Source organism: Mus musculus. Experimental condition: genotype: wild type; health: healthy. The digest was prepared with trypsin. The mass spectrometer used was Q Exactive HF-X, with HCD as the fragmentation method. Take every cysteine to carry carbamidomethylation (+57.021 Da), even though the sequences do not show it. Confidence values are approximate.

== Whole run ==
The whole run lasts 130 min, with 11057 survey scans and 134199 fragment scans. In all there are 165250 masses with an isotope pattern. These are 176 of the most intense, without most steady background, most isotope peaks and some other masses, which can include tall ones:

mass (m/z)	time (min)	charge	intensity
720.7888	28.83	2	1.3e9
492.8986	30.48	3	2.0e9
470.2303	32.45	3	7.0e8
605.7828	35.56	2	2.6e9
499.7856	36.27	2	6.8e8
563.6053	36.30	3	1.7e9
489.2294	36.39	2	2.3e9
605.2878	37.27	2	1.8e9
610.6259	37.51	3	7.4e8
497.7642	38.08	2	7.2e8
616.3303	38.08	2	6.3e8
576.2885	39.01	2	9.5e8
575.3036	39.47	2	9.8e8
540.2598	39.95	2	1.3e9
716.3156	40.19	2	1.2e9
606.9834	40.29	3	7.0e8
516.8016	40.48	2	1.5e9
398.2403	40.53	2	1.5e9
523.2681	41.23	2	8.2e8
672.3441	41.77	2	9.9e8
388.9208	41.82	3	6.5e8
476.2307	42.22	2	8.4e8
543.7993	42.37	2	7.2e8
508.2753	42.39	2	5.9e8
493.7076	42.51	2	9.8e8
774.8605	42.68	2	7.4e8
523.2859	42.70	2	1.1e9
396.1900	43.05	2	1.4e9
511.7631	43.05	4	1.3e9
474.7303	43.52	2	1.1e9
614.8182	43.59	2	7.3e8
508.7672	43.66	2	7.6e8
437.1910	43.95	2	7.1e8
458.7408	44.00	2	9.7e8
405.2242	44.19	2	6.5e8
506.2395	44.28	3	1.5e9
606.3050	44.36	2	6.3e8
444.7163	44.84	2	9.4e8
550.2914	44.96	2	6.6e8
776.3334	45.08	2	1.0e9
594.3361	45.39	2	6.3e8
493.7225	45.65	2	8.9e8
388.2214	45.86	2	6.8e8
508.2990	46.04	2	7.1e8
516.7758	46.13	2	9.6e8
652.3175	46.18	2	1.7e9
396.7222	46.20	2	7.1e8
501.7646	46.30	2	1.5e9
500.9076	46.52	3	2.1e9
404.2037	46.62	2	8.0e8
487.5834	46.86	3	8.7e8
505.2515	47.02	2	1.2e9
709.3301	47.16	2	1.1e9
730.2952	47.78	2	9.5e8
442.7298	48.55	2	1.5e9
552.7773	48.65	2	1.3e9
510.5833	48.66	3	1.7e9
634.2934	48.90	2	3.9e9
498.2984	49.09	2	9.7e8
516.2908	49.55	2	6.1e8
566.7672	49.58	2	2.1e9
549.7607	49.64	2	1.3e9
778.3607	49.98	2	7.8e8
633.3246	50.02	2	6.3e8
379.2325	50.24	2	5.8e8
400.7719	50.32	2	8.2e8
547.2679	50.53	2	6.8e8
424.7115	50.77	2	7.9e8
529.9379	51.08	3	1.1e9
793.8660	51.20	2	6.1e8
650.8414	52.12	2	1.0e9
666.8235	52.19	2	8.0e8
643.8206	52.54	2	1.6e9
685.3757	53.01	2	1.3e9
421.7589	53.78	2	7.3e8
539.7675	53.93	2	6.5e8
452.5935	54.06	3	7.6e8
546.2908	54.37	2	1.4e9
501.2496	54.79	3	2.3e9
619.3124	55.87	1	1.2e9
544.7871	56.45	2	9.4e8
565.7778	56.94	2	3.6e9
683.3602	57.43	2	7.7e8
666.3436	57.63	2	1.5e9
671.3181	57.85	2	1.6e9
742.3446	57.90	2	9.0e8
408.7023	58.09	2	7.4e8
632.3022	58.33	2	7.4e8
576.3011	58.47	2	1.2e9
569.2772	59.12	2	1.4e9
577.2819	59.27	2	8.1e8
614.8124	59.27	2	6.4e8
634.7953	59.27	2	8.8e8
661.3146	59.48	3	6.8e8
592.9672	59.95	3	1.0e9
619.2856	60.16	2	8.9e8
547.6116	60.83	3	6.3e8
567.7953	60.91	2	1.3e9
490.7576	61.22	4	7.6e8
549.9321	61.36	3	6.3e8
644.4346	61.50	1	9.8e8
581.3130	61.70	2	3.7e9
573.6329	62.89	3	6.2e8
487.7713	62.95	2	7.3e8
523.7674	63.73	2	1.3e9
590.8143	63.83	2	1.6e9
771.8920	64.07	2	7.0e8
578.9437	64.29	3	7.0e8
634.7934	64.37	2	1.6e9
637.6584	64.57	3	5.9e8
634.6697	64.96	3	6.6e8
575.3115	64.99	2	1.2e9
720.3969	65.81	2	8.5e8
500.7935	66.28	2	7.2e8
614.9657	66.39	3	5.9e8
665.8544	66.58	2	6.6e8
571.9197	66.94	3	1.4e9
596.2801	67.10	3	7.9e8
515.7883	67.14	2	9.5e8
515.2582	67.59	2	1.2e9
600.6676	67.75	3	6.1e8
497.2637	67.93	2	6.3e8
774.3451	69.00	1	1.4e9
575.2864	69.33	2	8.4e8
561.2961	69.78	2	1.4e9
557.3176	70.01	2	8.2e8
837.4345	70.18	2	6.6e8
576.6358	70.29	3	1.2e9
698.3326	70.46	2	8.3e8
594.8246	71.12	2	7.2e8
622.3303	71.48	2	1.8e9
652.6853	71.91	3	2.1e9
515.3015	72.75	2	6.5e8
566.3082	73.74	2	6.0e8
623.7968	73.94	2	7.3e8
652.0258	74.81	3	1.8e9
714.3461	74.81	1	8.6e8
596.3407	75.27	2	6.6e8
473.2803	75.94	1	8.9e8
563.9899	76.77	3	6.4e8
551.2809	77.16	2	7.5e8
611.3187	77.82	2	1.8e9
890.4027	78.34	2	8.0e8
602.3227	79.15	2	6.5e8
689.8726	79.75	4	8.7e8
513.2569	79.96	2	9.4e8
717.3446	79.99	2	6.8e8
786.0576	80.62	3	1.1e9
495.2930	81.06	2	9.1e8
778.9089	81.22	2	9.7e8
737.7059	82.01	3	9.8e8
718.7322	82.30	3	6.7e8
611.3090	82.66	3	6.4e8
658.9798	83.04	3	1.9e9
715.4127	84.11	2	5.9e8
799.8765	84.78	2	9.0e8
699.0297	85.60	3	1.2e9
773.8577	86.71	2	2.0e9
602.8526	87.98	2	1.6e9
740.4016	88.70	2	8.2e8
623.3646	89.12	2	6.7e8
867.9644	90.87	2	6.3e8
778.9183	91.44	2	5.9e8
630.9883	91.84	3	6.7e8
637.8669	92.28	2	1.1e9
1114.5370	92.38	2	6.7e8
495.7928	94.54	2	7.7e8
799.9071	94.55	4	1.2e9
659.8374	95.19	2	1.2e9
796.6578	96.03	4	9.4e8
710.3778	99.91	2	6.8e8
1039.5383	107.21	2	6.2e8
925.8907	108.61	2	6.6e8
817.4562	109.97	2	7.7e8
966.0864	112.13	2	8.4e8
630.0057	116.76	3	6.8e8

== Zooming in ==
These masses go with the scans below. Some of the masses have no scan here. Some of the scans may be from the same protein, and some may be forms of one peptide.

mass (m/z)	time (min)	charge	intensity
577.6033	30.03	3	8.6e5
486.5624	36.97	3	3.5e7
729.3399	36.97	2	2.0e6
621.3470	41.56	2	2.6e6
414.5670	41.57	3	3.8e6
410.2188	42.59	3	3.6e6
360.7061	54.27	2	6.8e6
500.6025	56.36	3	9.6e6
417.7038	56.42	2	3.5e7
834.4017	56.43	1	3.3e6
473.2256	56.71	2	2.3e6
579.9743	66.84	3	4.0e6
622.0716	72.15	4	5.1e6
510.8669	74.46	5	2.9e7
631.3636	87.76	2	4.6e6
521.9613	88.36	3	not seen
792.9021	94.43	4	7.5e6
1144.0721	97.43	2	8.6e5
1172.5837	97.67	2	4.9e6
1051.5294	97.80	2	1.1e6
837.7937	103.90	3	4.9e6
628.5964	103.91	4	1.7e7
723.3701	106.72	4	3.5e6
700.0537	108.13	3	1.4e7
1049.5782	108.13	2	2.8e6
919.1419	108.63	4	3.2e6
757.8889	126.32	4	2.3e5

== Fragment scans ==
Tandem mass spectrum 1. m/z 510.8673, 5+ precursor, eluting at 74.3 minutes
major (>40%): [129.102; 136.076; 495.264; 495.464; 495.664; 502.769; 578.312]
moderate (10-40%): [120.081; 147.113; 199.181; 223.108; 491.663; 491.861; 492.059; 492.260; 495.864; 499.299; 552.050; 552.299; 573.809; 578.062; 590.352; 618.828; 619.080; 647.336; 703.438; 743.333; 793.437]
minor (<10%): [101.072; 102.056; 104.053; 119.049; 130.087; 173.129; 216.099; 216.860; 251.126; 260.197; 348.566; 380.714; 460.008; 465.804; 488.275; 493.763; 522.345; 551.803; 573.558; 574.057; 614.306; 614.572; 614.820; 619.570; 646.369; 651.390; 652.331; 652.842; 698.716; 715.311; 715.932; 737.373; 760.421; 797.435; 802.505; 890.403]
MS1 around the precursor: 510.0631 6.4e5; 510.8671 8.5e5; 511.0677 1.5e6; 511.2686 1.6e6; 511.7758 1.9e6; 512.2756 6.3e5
Interpreted peaks: nothing assigned
Top candidate: unknown

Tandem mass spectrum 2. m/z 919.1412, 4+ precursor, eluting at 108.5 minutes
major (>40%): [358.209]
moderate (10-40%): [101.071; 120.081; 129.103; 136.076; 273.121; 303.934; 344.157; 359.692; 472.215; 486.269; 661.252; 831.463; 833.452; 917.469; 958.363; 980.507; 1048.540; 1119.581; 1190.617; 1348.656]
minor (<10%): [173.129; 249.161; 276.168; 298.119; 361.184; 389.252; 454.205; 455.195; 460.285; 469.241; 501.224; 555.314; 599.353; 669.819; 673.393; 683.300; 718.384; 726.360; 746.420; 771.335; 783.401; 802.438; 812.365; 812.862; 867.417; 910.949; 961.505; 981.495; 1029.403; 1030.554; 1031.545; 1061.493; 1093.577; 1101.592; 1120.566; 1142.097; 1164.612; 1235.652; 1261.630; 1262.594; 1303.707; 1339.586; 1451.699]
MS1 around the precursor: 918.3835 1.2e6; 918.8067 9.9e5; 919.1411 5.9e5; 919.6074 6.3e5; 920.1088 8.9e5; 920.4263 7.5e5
Interpreted peaks: nothing assigned
Top candidate: unknown

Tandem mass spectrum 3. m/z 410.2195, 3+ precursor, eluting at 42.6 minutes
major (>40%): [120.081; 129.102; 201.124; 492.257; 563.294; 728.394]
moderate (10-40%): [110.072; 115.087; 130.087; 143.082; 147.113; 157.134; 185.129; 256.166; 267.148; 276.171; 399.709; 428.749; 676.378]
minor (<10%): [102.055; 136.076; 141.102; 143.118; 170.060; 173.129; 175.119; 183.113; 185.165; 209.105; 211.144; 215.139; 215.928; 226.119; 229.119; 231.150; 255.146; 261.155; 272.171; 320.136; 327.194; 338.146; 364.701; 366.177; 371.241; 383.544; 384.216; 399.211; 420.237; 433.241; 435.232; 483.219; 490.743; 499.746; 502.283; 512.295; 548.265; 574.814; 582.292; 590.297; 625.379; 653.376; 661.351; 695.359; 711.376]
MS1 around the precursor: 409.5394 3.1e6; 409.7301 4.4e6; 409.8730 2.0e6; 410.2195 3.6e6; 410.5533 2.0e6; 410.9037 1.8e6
Interpreted peaks: [(175.119, "y1"), (272.171, "y2"), (653.376, "y6"), (327.194, "y6^2"), (433.241, "y8^2"), (201.124, "b2"), (255.146, "y2-NH3"), (183.113, "b2-H2O"), (173.129, "a2"), (136.076, "Imm-Y")]
Top candidate: TVYPDPRGAPR
Probability correct: 90%
Protein: Alpha-ketoglutarate-dependent dioxygenase alkB homolog 3 (Alkbh3, Q8K1E6)
Further peaks fit a co-eluting peptide: AALAGYPR (2+, m/z 409.73): b2 143.082, b3 256.166, y3 435.232, y4 492.257, y5 563.294, y6 676.378

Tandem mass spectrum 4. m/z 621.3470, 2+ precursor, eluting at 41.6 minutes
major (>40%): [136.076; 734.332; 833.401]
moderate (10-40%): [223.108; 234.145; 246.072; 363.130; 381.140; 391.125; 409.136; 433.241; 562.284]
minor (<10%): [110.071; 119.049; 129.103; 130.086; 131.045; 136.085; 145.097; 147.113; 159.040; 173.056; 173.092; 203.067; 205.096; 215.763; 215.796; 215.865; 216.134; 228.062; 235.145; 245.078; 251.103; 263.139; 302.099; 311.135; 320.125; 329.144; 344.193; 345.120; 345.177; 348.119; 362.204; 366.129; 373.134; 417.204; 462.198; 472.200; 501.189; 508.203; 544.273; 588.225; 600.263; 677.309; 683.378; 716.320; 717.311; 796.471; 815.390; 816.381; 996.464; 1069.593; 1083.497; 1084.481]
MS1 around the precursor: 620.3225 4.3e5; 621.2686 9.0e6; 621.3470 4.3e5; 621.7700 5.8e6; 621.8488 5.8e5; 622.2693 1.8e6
Interpreted peaks: [(147.113, "y1"), (433.241, "y4"), (683.378, "y6"), (796.471, "y7"), (1069.593, "y10"), (173.092, "b2"), (129.103, "y1-H2O"), (130.086, "y1-NH3"), (329.144, "b4-H2O"), (145.097, "a2"), (110.071, "Imm-H")]
Top candidate: TASSVLLHTGQK
Probability correct: 90%
Protein: Aldo-keto reductase family 1 member A1 (Akr1a1, Q9JII6)

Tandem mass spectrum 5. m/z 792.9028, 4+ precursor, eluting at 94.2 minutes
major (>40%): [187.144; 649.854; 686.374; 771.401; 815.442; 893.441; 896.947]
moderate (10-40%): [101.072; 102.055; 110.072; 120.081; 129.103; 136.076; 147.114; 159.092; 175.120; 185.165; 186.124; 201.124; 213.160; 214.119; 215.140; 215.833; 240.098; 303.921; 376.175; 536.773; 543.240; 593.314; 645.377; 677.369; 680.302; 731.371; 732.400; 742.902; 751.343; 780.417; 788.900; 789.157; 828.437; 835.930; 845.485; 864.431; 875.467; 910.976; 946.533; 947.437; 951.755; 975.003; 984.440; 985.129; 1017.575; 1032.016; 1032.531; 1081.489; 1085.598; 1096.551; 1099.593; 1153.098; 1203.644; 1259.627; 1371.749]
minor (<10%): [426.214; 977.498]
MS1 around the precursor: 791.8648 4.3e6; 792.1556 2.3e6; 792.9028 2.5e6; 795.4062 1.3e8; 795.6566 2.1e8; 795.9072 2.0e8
Interpreted peaks: [(175.120, "y1"), (543.240, "y4"), (680.302, "y5"), (751.343, "y6"), (376.175, "y6^2"), (864.431, "y7"), (977.498, "y8"), (896.947, "y15^2"), (875.467, "b15^2"), (910.976, "b16^2"), (975.003, "b17^2"), (1032.016, "b18^2"), (1096.551, "b19^2"), (731.371, "b19^3"), (1153.098, "b20^2"), (101.072, "Imm-Q"), (102.055, "Imm-E"), (110.072, "Imm-H"), (136.076, "Imm-Y")]
Top candidate: SVRPAVLQVECHPYLAQNELIAHCHAR
Probability correct: 90%
Protein: Aldo-keto reductase family 1 member A1 (Akr1a1, Q9JII6)

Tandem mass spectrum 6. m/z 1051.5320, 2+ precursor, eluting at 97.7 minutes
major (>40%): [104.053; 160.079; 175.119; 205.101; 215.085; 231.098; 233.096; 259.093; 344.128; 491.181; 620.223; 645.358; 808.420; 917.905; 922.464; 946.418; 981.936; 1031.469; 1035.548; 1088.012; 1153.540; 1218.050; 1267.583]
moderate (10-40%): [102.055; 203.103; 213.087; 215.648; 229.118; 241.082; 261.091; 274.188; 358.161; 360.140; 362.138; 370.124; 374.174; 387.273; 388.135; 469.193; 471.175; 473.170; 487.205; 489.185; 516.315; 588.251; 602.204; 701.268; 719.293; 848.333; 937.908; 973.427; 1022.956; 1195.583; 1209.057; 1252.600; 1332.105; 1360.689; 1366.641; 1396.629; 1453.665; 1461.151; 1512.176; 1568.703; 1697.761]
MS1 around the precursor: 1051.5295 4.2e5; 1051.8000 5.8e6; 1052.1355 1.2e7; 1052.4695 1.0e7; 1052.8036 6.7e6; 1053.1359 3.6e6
Interpreted peaks: [(175.119, "y1"), (1360.689, "b14")]
Top candidate: SSSGNPLVYLDVGADGQPLGR
Probability correct: 50%
Protein: Peptidyl-prolyl cis-trans isomerase F, mitochondrial (Ppif, Q99KR7), if the peptide is right

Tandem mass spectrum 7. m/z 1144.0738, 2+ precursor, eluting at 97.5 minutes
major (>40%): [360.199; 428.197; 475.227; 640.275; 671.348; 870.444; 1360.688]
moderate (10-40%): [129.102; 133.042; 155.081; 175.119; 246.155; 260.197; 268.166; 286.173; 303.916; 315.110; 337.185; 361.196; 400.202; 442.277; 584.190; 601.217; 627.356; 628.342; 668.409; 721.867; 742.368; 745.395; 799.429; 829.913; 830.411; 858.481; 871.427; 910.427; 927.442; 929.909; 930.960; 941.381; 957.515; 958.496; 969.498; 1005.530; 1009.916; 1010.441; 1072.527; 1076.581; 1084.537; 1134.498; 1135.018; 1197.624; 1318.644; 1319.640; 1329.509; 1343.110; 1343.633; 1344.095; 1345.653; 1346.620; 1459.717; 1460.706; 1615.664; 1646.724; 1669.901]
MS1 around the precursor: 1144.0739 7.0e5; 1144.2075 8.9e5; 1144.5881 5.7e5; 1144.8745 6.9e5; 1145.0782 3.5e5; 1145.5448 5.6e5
Interpreted peaks: [(175.119, "y1"), (442.277, "y4"), (627.356, "y6"), (870.444, "y9"), (969.498, "y10"), (1084.537, "y11"), (1197.624, "y12"), (1360.688, "y13"), (1669.901, "y16"), (927.442, "b10"), (1318.644, "b13"), (721.867, "y14-NH3^2"), (601.217, "b7-NH3"), (910.427, "b10-NH3"), (268.166, "internal PLG"), (1319.640, "b13 M+1")]
Top candidate: ANSSSGNPLVYLDVGADGQPLGR
Probability correct: 90%
Protein: Peptidyl-prolyl cis-trans isomerase F, mitochondrial (Ppif, Q99KR7)

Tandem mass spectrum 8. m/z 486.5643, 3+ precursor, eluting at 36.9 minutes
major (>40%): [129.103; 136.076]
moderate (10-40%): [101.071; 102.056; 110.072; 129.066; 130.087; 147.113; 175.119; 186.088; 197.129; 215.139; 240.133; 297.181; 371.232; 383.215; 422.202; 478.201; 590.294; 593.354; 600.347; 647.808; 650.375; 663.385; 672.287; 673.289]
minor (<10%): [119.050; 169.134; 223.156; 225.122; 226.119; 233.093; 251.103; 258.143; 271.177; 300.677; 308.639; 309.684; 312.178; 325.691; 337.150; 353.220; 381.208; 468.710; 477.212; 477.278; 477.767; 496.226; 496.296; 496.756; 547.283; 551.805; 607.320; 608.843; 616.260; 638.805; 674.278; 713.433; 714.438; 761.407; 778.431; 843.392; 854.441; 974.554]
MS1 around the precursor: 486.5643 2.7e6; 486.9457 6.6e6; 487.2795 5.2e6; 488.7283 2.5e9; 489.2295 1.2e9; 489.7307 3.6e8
Interpreted peaks: [(147.113, "y1"), (854.441, "y6"), (590.294, "y9^2"), (647.808, "y10^2"), (129.103, "y1-H2O"), (130.087, "y1-NH3"), (638.805, "y10-H2O^2"), (251.103, "a2"), (102.056, "Imm-E"), (110.072, "Imm-H"), (136.076, "Imm-Y")]
Top candidate: YDSTHYKETWK
Probability correct: 90%
Protein: Aldo-keto reductase family 1 member A1 (Akr1a1, Q9JII6)
Further peaks fit a co-eluting peptide: ELNKPVQGPLAHR (3+, m/z 486.94): y1 175.119, y2 312.178, y3 383.215, y4 496.296, y5 593.354, y6 650.375, y7 778.431, y9 974.554

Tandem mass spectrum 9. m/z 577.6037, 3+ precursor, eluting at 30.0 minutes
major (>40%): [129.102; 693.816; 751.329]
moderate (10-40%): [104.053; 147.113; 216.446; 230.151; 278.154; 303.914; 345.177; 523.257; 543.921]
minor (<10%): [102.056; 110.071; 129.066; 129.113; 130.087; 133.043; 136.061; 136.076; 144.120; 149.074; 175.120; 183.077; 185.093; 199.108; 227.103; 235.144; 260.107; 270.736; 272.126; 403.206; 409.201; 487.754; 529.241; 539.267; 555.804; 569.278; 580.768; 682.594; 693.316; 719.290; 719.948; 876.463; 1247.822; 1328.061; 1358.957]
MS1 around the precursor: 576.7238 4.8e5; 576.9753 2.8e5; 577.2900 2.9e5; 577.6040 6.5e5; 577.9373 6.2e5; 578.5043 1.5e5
Interpreted peaks: [(175.120, "y1"), (403.206, "y4"), (409.201, "y7^2"), (523.257, "y9^2"), (580.768, "y10^2"), (693.816, "y12^2"), (751.329, "y13^2"), (543.921, "y14^3"), (230.151, "b2"), (345.177, "b3"), (693.316, "b12^2"), (199.108, "internal PE-CO"), (227.103, "internal PE"), (102.056, "Imm-E"), (129.113, "Imm-R")]
Top candidate: TKDPEDLDREEGNGR
Probability correct: 99%
Protein: Nexilin (Nexn, Q7TPW1)

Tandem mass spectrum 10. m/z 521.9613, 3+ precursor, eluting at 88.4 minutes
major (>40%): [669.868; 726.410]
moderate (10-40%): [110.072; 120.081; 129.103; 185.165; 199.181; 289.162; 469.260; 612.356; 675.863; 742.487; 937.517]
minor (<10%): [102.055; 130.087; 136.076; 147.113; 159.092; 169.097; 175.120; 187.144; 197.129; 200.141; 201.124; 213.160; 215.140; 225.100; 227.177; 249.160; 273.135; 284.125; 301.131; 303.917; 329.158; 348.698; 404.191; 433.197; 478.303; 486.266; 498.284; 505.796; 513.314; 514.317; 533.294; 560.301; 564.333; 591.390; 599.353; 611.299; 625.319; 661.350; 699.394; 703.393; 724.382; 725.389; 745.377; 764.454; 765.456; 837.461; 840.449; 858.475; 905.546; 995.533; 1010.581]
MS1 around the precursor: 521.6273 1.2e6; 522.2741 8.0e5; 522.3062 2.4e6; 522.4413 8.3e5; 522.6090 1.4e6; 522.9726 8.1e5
Interpreted peaks: [(147.113, "y1"), (478.303, "y4"), (669.868, "y12^2"), (858.475, "b8"), (486.266, "b9^2"), (129.103, "y1-H2O"), (130.087, "y1-NH3"), (661.350, "y12-NH3^2"), (840.449, "b8-H2O"), (120.081, "Imm-F")]
Top candidate: KPGNFRGTLDAFLK
Probability correct: 90%
Protein: Mitochondrial glutathione transporter SLC25A40 (Slc25a40, Q8BGP6)

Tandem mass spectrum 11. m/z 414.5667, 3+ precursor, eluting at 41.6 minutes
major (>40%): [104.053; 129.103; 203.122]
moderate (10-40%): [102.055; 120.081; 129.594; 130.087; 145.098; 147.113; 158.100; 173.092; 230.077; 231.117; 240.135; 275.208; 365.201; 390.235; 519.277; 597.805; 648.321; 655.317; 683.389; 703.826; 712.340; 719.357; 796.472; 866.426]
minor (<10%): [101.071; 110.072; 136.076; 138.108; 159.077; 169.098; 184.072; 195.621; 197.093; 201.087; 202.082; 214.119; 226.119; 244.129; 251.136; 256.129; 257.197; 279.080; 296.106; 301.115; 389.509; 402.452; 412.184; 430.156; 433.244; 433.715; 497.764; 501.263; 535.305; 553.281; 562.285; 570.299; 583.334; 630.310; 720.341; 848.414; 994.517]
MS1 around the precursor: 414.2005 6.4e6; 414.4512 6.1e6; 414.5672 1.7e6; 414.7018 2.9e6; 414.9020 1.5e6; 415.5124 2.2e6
The same neutral mass as scan 4, in a different charge state and at about the same time. The peaks in common include scan 4's b2, y1, y4, y6 and y7.
Interpreted peaks: [(147.113, "y1"), (433.244, "y4"), (570.299, "y5"), (683.389, "y6"), (796.472, "y7"), (535.305, "y10^2"), (173.092, "b2"), (129.103, "y1-H2O"), (130.087, "y1-NH3"), (553.281, "y5-NH3"), (145.098, "a2"), (101.071, "Imm-Q"), (110.072, "Imm-H")]
Top candidate: TASSVLLHTGQK
Probability correct: 99%
Protein: Aldo-keto reductase family 1 member A1 (Akr1a1, Q9JII6)

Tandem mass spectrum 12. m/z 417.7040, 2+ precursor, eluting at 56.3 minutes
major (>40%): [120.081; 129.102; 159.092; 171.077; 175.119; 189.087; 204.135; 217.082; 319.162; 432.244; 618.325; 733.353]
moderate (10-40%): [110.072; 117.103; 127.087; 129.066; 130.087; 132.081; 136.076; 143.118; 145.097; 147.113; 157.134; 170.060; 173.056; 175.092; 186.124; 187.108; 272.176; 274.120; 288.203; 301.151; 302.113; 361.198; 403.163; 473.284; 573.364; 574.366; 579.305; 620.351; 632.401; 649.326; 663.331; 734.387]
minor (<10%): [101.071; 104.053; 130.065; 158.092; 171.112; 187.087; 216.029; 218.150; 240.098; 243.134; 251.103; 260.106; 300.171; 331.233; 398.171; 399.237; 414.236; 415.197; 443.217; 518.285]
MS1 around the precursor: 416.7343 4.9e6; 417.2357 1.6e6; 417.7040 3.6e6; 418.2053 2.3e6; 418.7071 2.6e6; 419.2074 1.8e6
Interpreted peaks: [(147.113, "y1"), (204.135, "y2"), (319.162, "y3"), (432.244, "y4"), (618.325, "y5"), (733.353, "y6"), (217.082, "b2"), (403.163, "b3"), (129.102, "y1-H2O"), (130.087, "y1-NH3"), (186.124, "y2-H2O"), (187.108, "y2-NH3"), (301.151, "y3-H2O"), (414.236, "y4-H2O"), (189.087, "a2"), (173.056, "internal DG"), (272.176, "internal WL-CO"), (274.120, "internal DW-CO"), (300.171, "internal WL"), (302.113, "internal DW"), (415.197, "internal DWL"), (159.092, "Imm-W")]
Top candidate: TDWLDGK
Probability correct: 99%
Protein: Peptidyl-prolyl cis-trans isomerase F, mitochondrial (Ppif, Q99KR7) (or a close relative)

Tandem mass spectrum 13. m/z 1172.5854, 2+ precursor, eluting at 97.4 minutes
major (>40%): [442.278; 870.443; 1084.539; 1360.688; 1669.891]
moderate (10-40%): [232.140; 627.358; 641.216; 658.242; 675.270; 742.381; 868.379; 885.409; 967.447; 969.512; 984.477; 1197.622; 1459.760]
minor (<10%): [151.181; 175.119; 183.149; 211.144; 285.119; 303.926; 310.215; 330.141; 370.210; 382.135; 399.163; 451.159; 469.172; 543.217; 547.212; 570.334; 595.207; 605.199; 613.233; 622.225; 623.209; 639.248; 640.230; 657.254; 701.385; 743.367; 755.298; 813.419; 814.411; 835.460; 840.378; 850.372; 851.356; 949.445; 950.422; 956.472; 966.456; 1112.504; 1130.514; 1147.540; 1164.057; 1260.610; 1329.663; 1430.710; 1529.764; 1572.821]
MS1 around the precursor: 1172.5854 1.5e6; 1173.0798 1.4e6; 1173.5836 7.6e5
Relative to scan 7, this peptide measures about 57.02 Da heavier. Shared peaks include that scan's y4, y6, y9, y10, y11, y12, y13 and y16. Shifted by that mass: scan 7's b10 to 984.477 (b11 here).
Interpreted peaks: [(175.119, "y1"), (232.140, "y2"), (442.278, "y4"), (570.334, "y5"), (627.358, "y6"), (742.381, "y7"), (813.419, "y8"), (870.443, "y9"), (969.512, "y10"), (1084.539, "y11"), (1197.622, "y12"), (1360.688, "y13"), (1459.760, "y14"), (1669.891, "y16"), (330.141, "b4"), (675.270, "b8"), (885.409, "b10"), (984.477, "b11"), (1147.540, "b12"), (399.163, "b5-H2O"), (543.217, "b7-H2O"), (657.254, "b8-H2O"), (658.242, "b8-NH3"), (755.298, "b9-NH3"), (868.379, "b10-NH3"), (966.456, "b11-H2O"), (967.447, "b11-NH3"), (1130.514, "b12-NH3"), (1164.057, "parent-NH3^2"), (183.149, "internal PL-CO"), (211.144, "internal PL"), (310.215, "internal PLV"), (701.385, "internal PLVYLD")]
Top candidate: GANSSSGNPLVYLDVGADGQPLGR
Probability correct: 99%
Protein: Peptidyl-prolyl cis-trans isomerase F, mitochondrial (Ppif, Q99KR7)

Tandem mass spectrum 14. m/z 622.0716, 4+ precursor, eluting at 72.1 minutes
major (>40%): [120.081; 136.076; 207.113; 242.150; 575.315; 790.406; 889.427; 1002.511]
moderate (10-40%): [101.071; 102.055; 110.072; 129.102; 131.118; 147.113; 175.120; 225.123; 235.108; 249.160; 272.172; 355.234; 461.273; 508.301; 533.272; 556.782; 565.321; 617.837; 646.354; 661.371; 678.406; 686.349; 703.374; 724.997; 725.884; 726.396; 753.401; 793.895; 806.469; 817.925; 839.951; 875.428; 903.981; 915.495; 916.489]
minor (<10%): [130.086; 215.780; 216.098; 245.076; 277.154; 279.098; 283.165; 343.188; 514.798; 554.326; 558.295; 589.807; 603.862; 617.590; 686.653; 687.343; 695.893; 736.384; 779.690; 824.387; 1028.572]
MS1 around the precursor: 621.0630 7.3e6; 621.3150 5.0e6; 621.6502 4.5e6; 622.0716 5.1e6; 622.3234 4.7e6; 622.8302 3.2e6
Interpreted peaks: nothing assigned
Top candidate: not identified

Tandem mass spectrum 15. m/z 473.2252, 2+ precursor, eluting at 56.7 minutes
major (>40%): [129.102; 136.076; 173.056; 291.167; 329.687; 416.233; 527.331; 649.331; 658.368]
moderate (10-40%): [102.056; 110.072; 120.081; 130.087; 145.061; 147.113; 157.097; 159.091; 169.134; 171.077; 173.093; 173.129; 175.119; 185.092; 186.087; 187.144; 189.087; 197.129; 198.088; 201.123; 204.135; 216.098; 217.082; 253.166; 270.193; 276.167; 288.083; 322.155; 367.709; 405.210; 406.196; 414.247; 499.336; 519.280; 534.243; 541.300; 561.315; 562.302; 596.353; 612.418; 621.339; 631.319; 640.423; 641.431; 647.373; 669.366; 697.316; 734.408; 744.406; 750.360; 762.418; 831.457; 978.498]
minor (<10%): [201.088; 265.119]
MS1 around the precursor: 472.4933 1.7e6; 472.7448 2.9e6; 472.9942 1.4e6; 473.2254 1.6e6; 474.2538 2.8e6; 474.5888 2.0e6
Interpreted peaks: [(175.119, "y1"), (561.315, "y4"), (658.368, "y5"), (329.687, "y5^2"), (173.056, "b2"), (288.083, "b3"), (270.193, "y2-H2O"), (145.061, "a2"), (159.091, "Imm-W")]
Top candidate: DGDPSWIR
Probability correct: 98%
Protein: Sulfotransferase 2B1 (Sult2b1, O35400)

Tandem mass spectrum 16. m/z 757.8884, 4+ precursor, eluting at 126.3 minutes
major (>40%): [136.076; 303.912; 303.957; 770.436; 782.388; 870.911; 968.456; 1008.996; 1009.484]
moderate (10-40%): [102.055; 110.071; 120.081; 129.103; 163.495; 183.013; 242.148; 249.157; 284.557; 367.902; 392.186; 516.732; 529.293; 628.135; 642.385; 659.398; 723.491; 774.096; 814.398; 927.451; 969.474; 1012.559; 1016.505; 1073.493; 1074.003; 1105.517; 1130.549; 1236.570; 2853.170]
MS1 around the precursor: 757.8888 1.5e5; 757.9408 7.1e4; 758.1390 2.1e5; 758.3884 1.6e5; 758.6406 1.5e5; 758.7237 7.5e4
Interpreted peaks: [(782.388, "y6"), (968.456, "y7"), (1105.517, "y8"), (1236.570, "y9"), (870.911, "y13^2"), (927.451, "y14^2"), (1008.996, "y15^2"), (1073.493, "y16^2"), (529.293, "b5"), (642.385, "b6"), (770.436, "b7"), (1012.559, "b9"), (242.148, "internal LQ"), (102.055, "Imm-E"), (110.071, "Imm-H"), (120.081, "Imm-F"), (136.076, "Imm-Y"), (1074.003, "y16^2 M+1")]
Top candidate: KTLADLQLEYLDLYLMHWPYAFER
Probability correct: 90%
Protein: Aldo-keto reductase family 1 member A1 (Akr1a1, Q9JII6)

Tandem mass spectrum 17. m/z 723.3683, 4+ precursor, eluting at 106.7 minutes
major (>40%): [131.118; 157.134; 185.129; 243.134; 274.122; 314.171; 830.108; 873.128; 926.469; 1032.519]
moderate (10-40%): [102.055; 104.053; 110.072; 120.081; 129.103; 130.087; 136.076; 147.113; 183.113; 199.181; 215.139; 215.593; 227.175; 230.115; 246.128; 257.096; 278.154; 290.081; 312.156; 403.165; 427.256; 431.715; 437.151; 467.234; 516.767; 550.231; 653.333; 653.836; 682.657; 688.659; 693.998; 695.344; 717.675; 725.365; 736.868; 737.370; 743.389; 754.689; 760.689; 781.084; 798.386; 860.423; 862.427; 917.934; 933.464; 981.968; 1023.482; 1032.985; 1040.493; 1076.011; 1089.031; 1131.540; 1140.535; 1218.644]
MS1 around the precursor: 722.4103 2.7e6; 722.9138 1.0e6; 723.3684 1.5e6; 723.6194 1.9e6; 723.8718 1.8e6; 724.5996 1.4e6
Interpreted peaks: [(147.113, "y1"), (278.154, "y2"), (725.365, "y7"), (862.427, "y8"), (431.715, "y8^2"), (933.464, "y9"), (467.234, "y9^2"), (1032.519, "y10"), (516.767, "y10^2"), (1218.644, "y12"), (653.333, "y13^2"), (743.389, "y22^3"), (781.084, "y23^3"), (830.108, "y24^3"), (873.128, "y25^3"), (926.469, "y26^3"), (274.122, "b2"), (403.165, "b3"), (550.231, "b4"), (736.868, "b13^2"), (129.103, "y1-H2O"), (130.087, "y1-NH3"), (246.128, "a2"), (157.134, "internal AL-CO"), (185.129, "internal AL"), (290.081, "internal CE"), (314.171, "internal EAL"), (437.151, "internal CEF"), (102.055, "Imm-E"), (104.053, "Imm-M"), (110.072, "Imm-H"), (120.081, "Imm-F"), (653.836, "y13^2 M+1"), (737.370, "b13^2 M+1")]
Top candidate: ICEFLGRPLGEEALSSVVAHSAFAAMK
Probability correct: 99%
Protein: Sulfotransferase 2B1 (Sult2b1, O35400)

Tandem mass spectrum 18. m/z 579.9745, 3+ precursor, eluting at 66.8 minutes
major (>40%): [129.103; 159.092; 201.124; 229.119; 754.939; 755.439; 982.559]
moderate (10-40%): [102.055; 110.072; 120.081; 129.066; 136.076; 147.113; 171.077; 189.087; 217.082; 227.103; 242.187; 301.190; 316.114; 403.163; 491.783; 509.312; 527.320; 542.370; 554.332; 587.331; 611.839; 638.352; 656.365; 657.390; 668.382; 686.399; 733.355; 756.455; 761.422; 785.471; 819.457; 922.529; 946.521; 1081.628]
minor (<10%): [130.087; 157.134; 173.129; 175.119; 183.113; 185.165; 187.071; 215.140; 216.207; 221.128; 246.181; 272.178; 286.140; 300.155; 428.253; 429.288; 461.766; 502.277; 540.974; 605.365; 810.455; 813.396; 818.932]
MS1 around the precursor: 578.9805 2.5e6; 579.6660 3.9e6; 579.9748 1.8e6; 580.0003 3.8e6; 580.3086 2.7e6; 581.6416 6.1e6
Compared with scan 12, the neutral mass is about 903.51 Da heavier. The peaks in common include scan 12's b2, b3 and y1.
Interpreted peaks: [(147.113, "y1"), (246.181, "y2"), (587.331, "y5"), (686.399, "y6"), (785.471, "y7"), (922.529, "y8"), (461.766, "y8^2"), (611.839, "y11^2"), (668.382, "y12^2"), (761.422, "y13^2"), (818.932, "y14^2"), (217.082, "b2"), (403.163, "b3"), (129.103, "y1-H2O"), (130.087, "y1-NH3"), (189.087, "a2"), (110.072, "Imm-H"), (120.081, "Imm-F"), (159.092, "Imm-W")]
Top candidate: TDWLDGKHVVFGHVK
Probability correct: 99%
Protein: Peptidyl-prolyl cis-trans isomerase F, mitochondrial (Ppif, Q99KR7)
Further peaks fit a co-eluting peptide: VEGEIKVPEVDIKGPK (3+, m/z 579.67): b2 229.119, b3 286.140, y3 301.190, y5 542.370, b6 656.365, y6 657.390, y9 982.559, y10 1081.628

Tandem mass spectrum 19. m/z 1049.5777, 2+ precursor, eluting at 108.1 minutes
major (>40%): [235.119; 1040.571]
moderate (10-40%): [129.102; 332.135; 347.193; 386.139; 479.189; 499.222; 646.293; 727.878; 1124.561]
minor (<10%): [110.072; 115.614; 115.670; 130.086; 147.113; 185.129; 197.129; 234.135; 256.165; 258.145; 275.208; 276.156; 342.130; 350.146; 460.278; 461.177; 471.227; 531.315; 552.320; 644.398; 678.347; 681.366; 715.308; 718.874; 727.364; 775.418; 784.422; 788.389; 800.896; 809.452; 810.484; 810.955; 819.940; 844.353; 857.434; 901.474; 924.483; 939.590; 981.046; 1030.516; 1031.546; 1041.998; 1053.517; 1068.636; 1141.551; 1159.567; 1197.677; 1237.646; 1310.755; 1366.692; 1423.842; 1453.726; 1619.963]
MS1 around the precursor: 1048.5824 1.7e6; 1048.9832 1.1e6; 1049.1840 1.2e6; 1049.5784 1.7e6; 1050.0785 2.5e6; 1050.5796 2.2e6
Interpreted peaks: [(147.113, "y1"), (276.156, "y2"), (347.193, "y3"), (460.278, "y4"), (531.315, "y5"), (644.398, "y6"), (939.590, "y9"), (1068.636, "y10"), (1197.677, "y11"), (1310.755, "y12"), (1423.842, "y13"), (1619.963, "y15"), (810.484, "y15^2"), (981.046, "y18^2"), (235.119, "b2"), (350.146, "b3"), (479.189, "b4"), (788.389, "b7"), (901.474, "b8"), (1030.516, "b9"), (1159.567, "b10"), (678.347, "b12^2"), (727.878, "b13^2"), (784.422, "b14^2"), (819.940, "b15^2"), (129.102, "y1-H2O"), (130.086, "y1-NH3"), (258.145, "y2-H2O"), (332.135, "b3-H2O"), (461.177, "b4-H2O"), (1141.551, "b10-H2O"), (718.874, "b13-H2O^2"), (775.418, "b14-H2O^2"), (1040.571, "parent-H2O^2"), (185.129, "internal LA"), (197.129, "internal PV"), (256.165, "internal ALA"), (342.130, "internal PDE"), (110.072, "Imm-H")]
Top candidate: HPDEPVLLEEPVVLALAEK
Probability correct: 99%
Protein: Aldo-keto reductase family 1 member A1 (Akr1a1, Q9JII6)

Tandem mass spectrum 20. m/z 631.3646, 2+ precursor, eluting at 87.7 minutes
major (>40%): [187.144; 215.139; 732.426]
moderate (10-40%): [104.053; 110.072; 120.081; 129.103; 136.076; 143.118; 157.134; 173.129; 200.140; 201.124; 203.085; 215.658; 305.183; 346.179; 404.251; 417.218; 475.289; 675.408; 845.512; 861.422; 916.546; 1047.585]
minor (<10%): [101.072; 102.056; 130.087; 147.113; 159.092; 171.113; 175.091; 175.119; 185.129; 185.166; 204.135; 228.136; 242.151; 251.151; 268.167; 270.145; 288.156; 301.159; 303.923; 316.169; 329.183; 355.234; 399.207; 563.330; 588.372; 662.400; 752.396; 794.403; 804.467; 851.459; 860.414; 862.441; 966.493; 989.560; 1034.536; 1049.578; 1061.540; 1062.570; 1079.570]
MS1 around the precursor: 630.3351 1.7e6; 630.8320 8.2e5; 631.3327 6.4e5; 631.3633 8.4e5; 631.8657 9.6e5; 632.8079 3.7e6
Interpreted peaks: nothing assigned
Top candidate: not identified

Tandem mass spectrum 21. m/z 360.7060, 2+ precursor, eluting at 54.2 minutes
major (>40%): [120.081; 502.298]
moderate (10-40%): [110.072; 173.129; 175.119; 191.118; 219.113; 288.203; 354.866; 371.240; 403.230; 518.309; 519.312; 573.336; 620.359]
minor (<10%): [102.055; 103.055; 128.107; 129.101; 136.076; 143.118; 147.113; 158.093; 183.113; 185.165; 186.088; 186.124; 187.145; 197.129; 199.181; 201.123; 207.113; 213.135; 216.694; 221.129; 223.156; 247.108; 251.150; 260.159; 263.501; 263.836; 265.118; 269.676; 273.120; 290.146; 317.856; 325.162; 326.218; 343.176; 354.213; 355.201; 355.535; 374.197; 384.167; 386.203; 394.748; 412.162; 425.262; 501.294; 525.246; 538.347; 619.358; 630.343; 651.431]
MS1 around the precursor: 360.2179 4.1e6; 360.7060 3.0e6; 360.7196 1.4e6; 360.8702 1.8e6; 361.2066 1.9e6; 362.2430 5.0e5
Interpreted peaks: nothing assigned
Top candidate: no confident match

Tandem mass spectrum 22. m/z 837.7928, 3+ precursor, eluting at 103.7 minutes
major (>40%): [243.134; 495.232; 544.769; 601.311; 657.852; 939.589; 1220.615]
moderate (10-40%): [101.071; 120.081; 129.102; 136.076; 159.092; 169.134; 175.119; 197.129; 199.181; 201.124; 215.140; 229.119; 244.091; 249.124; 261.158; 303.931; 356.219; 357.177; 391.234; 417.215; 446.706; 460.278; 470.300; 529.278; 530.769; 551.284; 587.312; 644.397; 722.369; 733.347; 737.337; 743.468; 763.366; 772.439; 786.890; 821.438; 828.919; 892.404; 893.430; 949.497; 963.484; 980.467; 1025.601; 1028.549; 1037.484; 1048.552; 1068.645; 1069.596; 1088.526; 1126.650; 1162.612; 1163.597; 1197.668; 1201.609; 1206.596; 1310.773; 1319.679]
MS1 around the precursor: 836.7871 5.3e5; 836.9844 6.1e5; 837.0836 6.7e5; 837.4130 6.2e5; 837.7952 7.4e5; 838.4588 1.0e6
Against scan 19, the neutral mass is about 413.22 Da heavier. Recurring here: that scan's y4, y6, y9, y10, y11 and y12. Shifted by that mass: scan 19's b3 to 763.366 (b6 here), b4 to 892.404 (b7 here), b7 to 1201.609 (b10 here).
Interpreted peaks: [(460.278, "y4"), (644.397, "y6"), (743.468, "y7"), (939.589, "y9"), (470.300, "y9^2"), (1068.645, "y10"), (1197.668, "y11"), (1310.773, "y12"), (551.284, "b4"), (763.366, "b6"), (892.404, "b7"), (446.706, "b7^2"), (495.232, "b8^2"), (1088.526, "b9"), (544.769, "b9^2"), (1201.609, "b10"), (601.311, "b10^2"), (657.852, "b11^2"), (722.369, "b12^2"), (786.890, "b13^2"), (129.102, "y1-H2O"), (169.134, "internal PV-CO"), (197.129, "internal PV"), (215.140, "internal LE-CO"), (243.134, "internal LE"), (356.219, "internal LLE"), (159.092, "Imm-W")]
Top candidate: AWRHPDEPVLLEEPVVLALAEK
Probability correct: 99%
Protein: Aldo-keto reductase family 1 member A1 (Akr1a1, Q9JII6)

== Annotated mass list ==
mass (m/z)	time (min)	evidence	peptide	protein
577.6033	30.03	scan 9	TKDPEDLDREEGNGR	Nexn
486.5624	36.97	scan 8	YDSTHYKETWK	Akr1a1
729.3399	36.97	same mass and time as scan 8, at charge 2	YDSTHYKETWK	Akr1a1
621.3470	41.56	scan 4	TASSVLLHTGQK	Akr1a1
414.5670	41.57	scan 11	TASSVLLHTGQK	Akr1a1
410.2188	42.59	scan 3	TVYPDPRGAPR	Alkbh3
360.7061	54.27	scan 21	not assigned	-
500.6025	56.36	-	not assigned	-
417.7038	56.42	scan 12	TDWLDGK	Ppif (or a close relative)
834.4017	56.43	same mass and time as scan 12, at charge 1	TDWLDGK	Ppif (or a close relative)
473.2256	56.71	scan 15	DGDPSWIR	Sult2b1
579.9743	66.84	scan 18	TDWLDGKHVVFGHVK	Ppif
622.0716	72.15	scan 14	not assigned	-
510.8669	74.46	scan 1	not assigned	-
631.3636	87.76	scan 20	not assigned	-
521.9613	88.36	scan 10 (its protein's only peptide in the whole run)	KPGNFRGTLDAFLK	Slc25a40 (rests on one peptide)
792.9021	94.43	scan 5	SVRPAVLQVECHPYLAQNELIAHCHAR	Akr1a1
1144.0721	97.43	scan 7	ANSSSGNPLVYLDVGADGQPLGR	Ppif
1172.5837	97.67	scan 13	GANSSSGNPLVYLDVGADGQPLGR	Ppif
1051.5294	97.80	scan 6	SSSGNPLVYLDVGADGQPLGR (only a guess)	Ppif, if the peptide is right
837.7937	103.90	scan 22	AWRHPDEPVLLEEPVVLALAEK	Akr1a1
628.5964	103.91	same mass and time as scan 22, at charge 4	AWRHPDEPVLLEEPVVLALAEK	Akr1a1
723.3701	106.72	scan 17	ICEFLGRPLGEEALSSVVAHSAFAAMK	Sult2b1
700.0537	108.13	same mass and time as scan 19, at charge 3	HPDEPVLLEEPVVLALAEK	Akr1a1
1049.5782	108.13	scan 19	HPDEPVLLEEPVVLALAEK	Akr1a1
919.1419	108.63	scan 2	not assigned	-
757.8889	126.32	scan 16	KTLADLQLEYLDLYLMHWPYAFER	Akr1a1

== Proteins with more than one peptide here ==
- Scans 4, 5, 8, 11, 16, 19 and 22: 6 peptides of Aldo-keto reductase family 1 member A1 (Akr1a1, Q9JII6). These scans cover residues 2-13, 97-120, 135-145, 177-203 and 219-240 of its 325 residues.
- Scans 7, 12, 13 and 18: 4 peptides of Peptidyl-prolyl cis-trans isomerase F, mitochondrial (Ppif, Q99KR7). These scans cover residues 37-60 and 160-174 of its 206 residues. 1 of the peptides could also come from a close relative. Scan 6 may belong here too.
- Scans 15 and 17: 2 peptides of Sulfotransferase 2B1 (Sult2b1, O35400). These scans cover residues 83-90 and 221-247 of its 338 residues.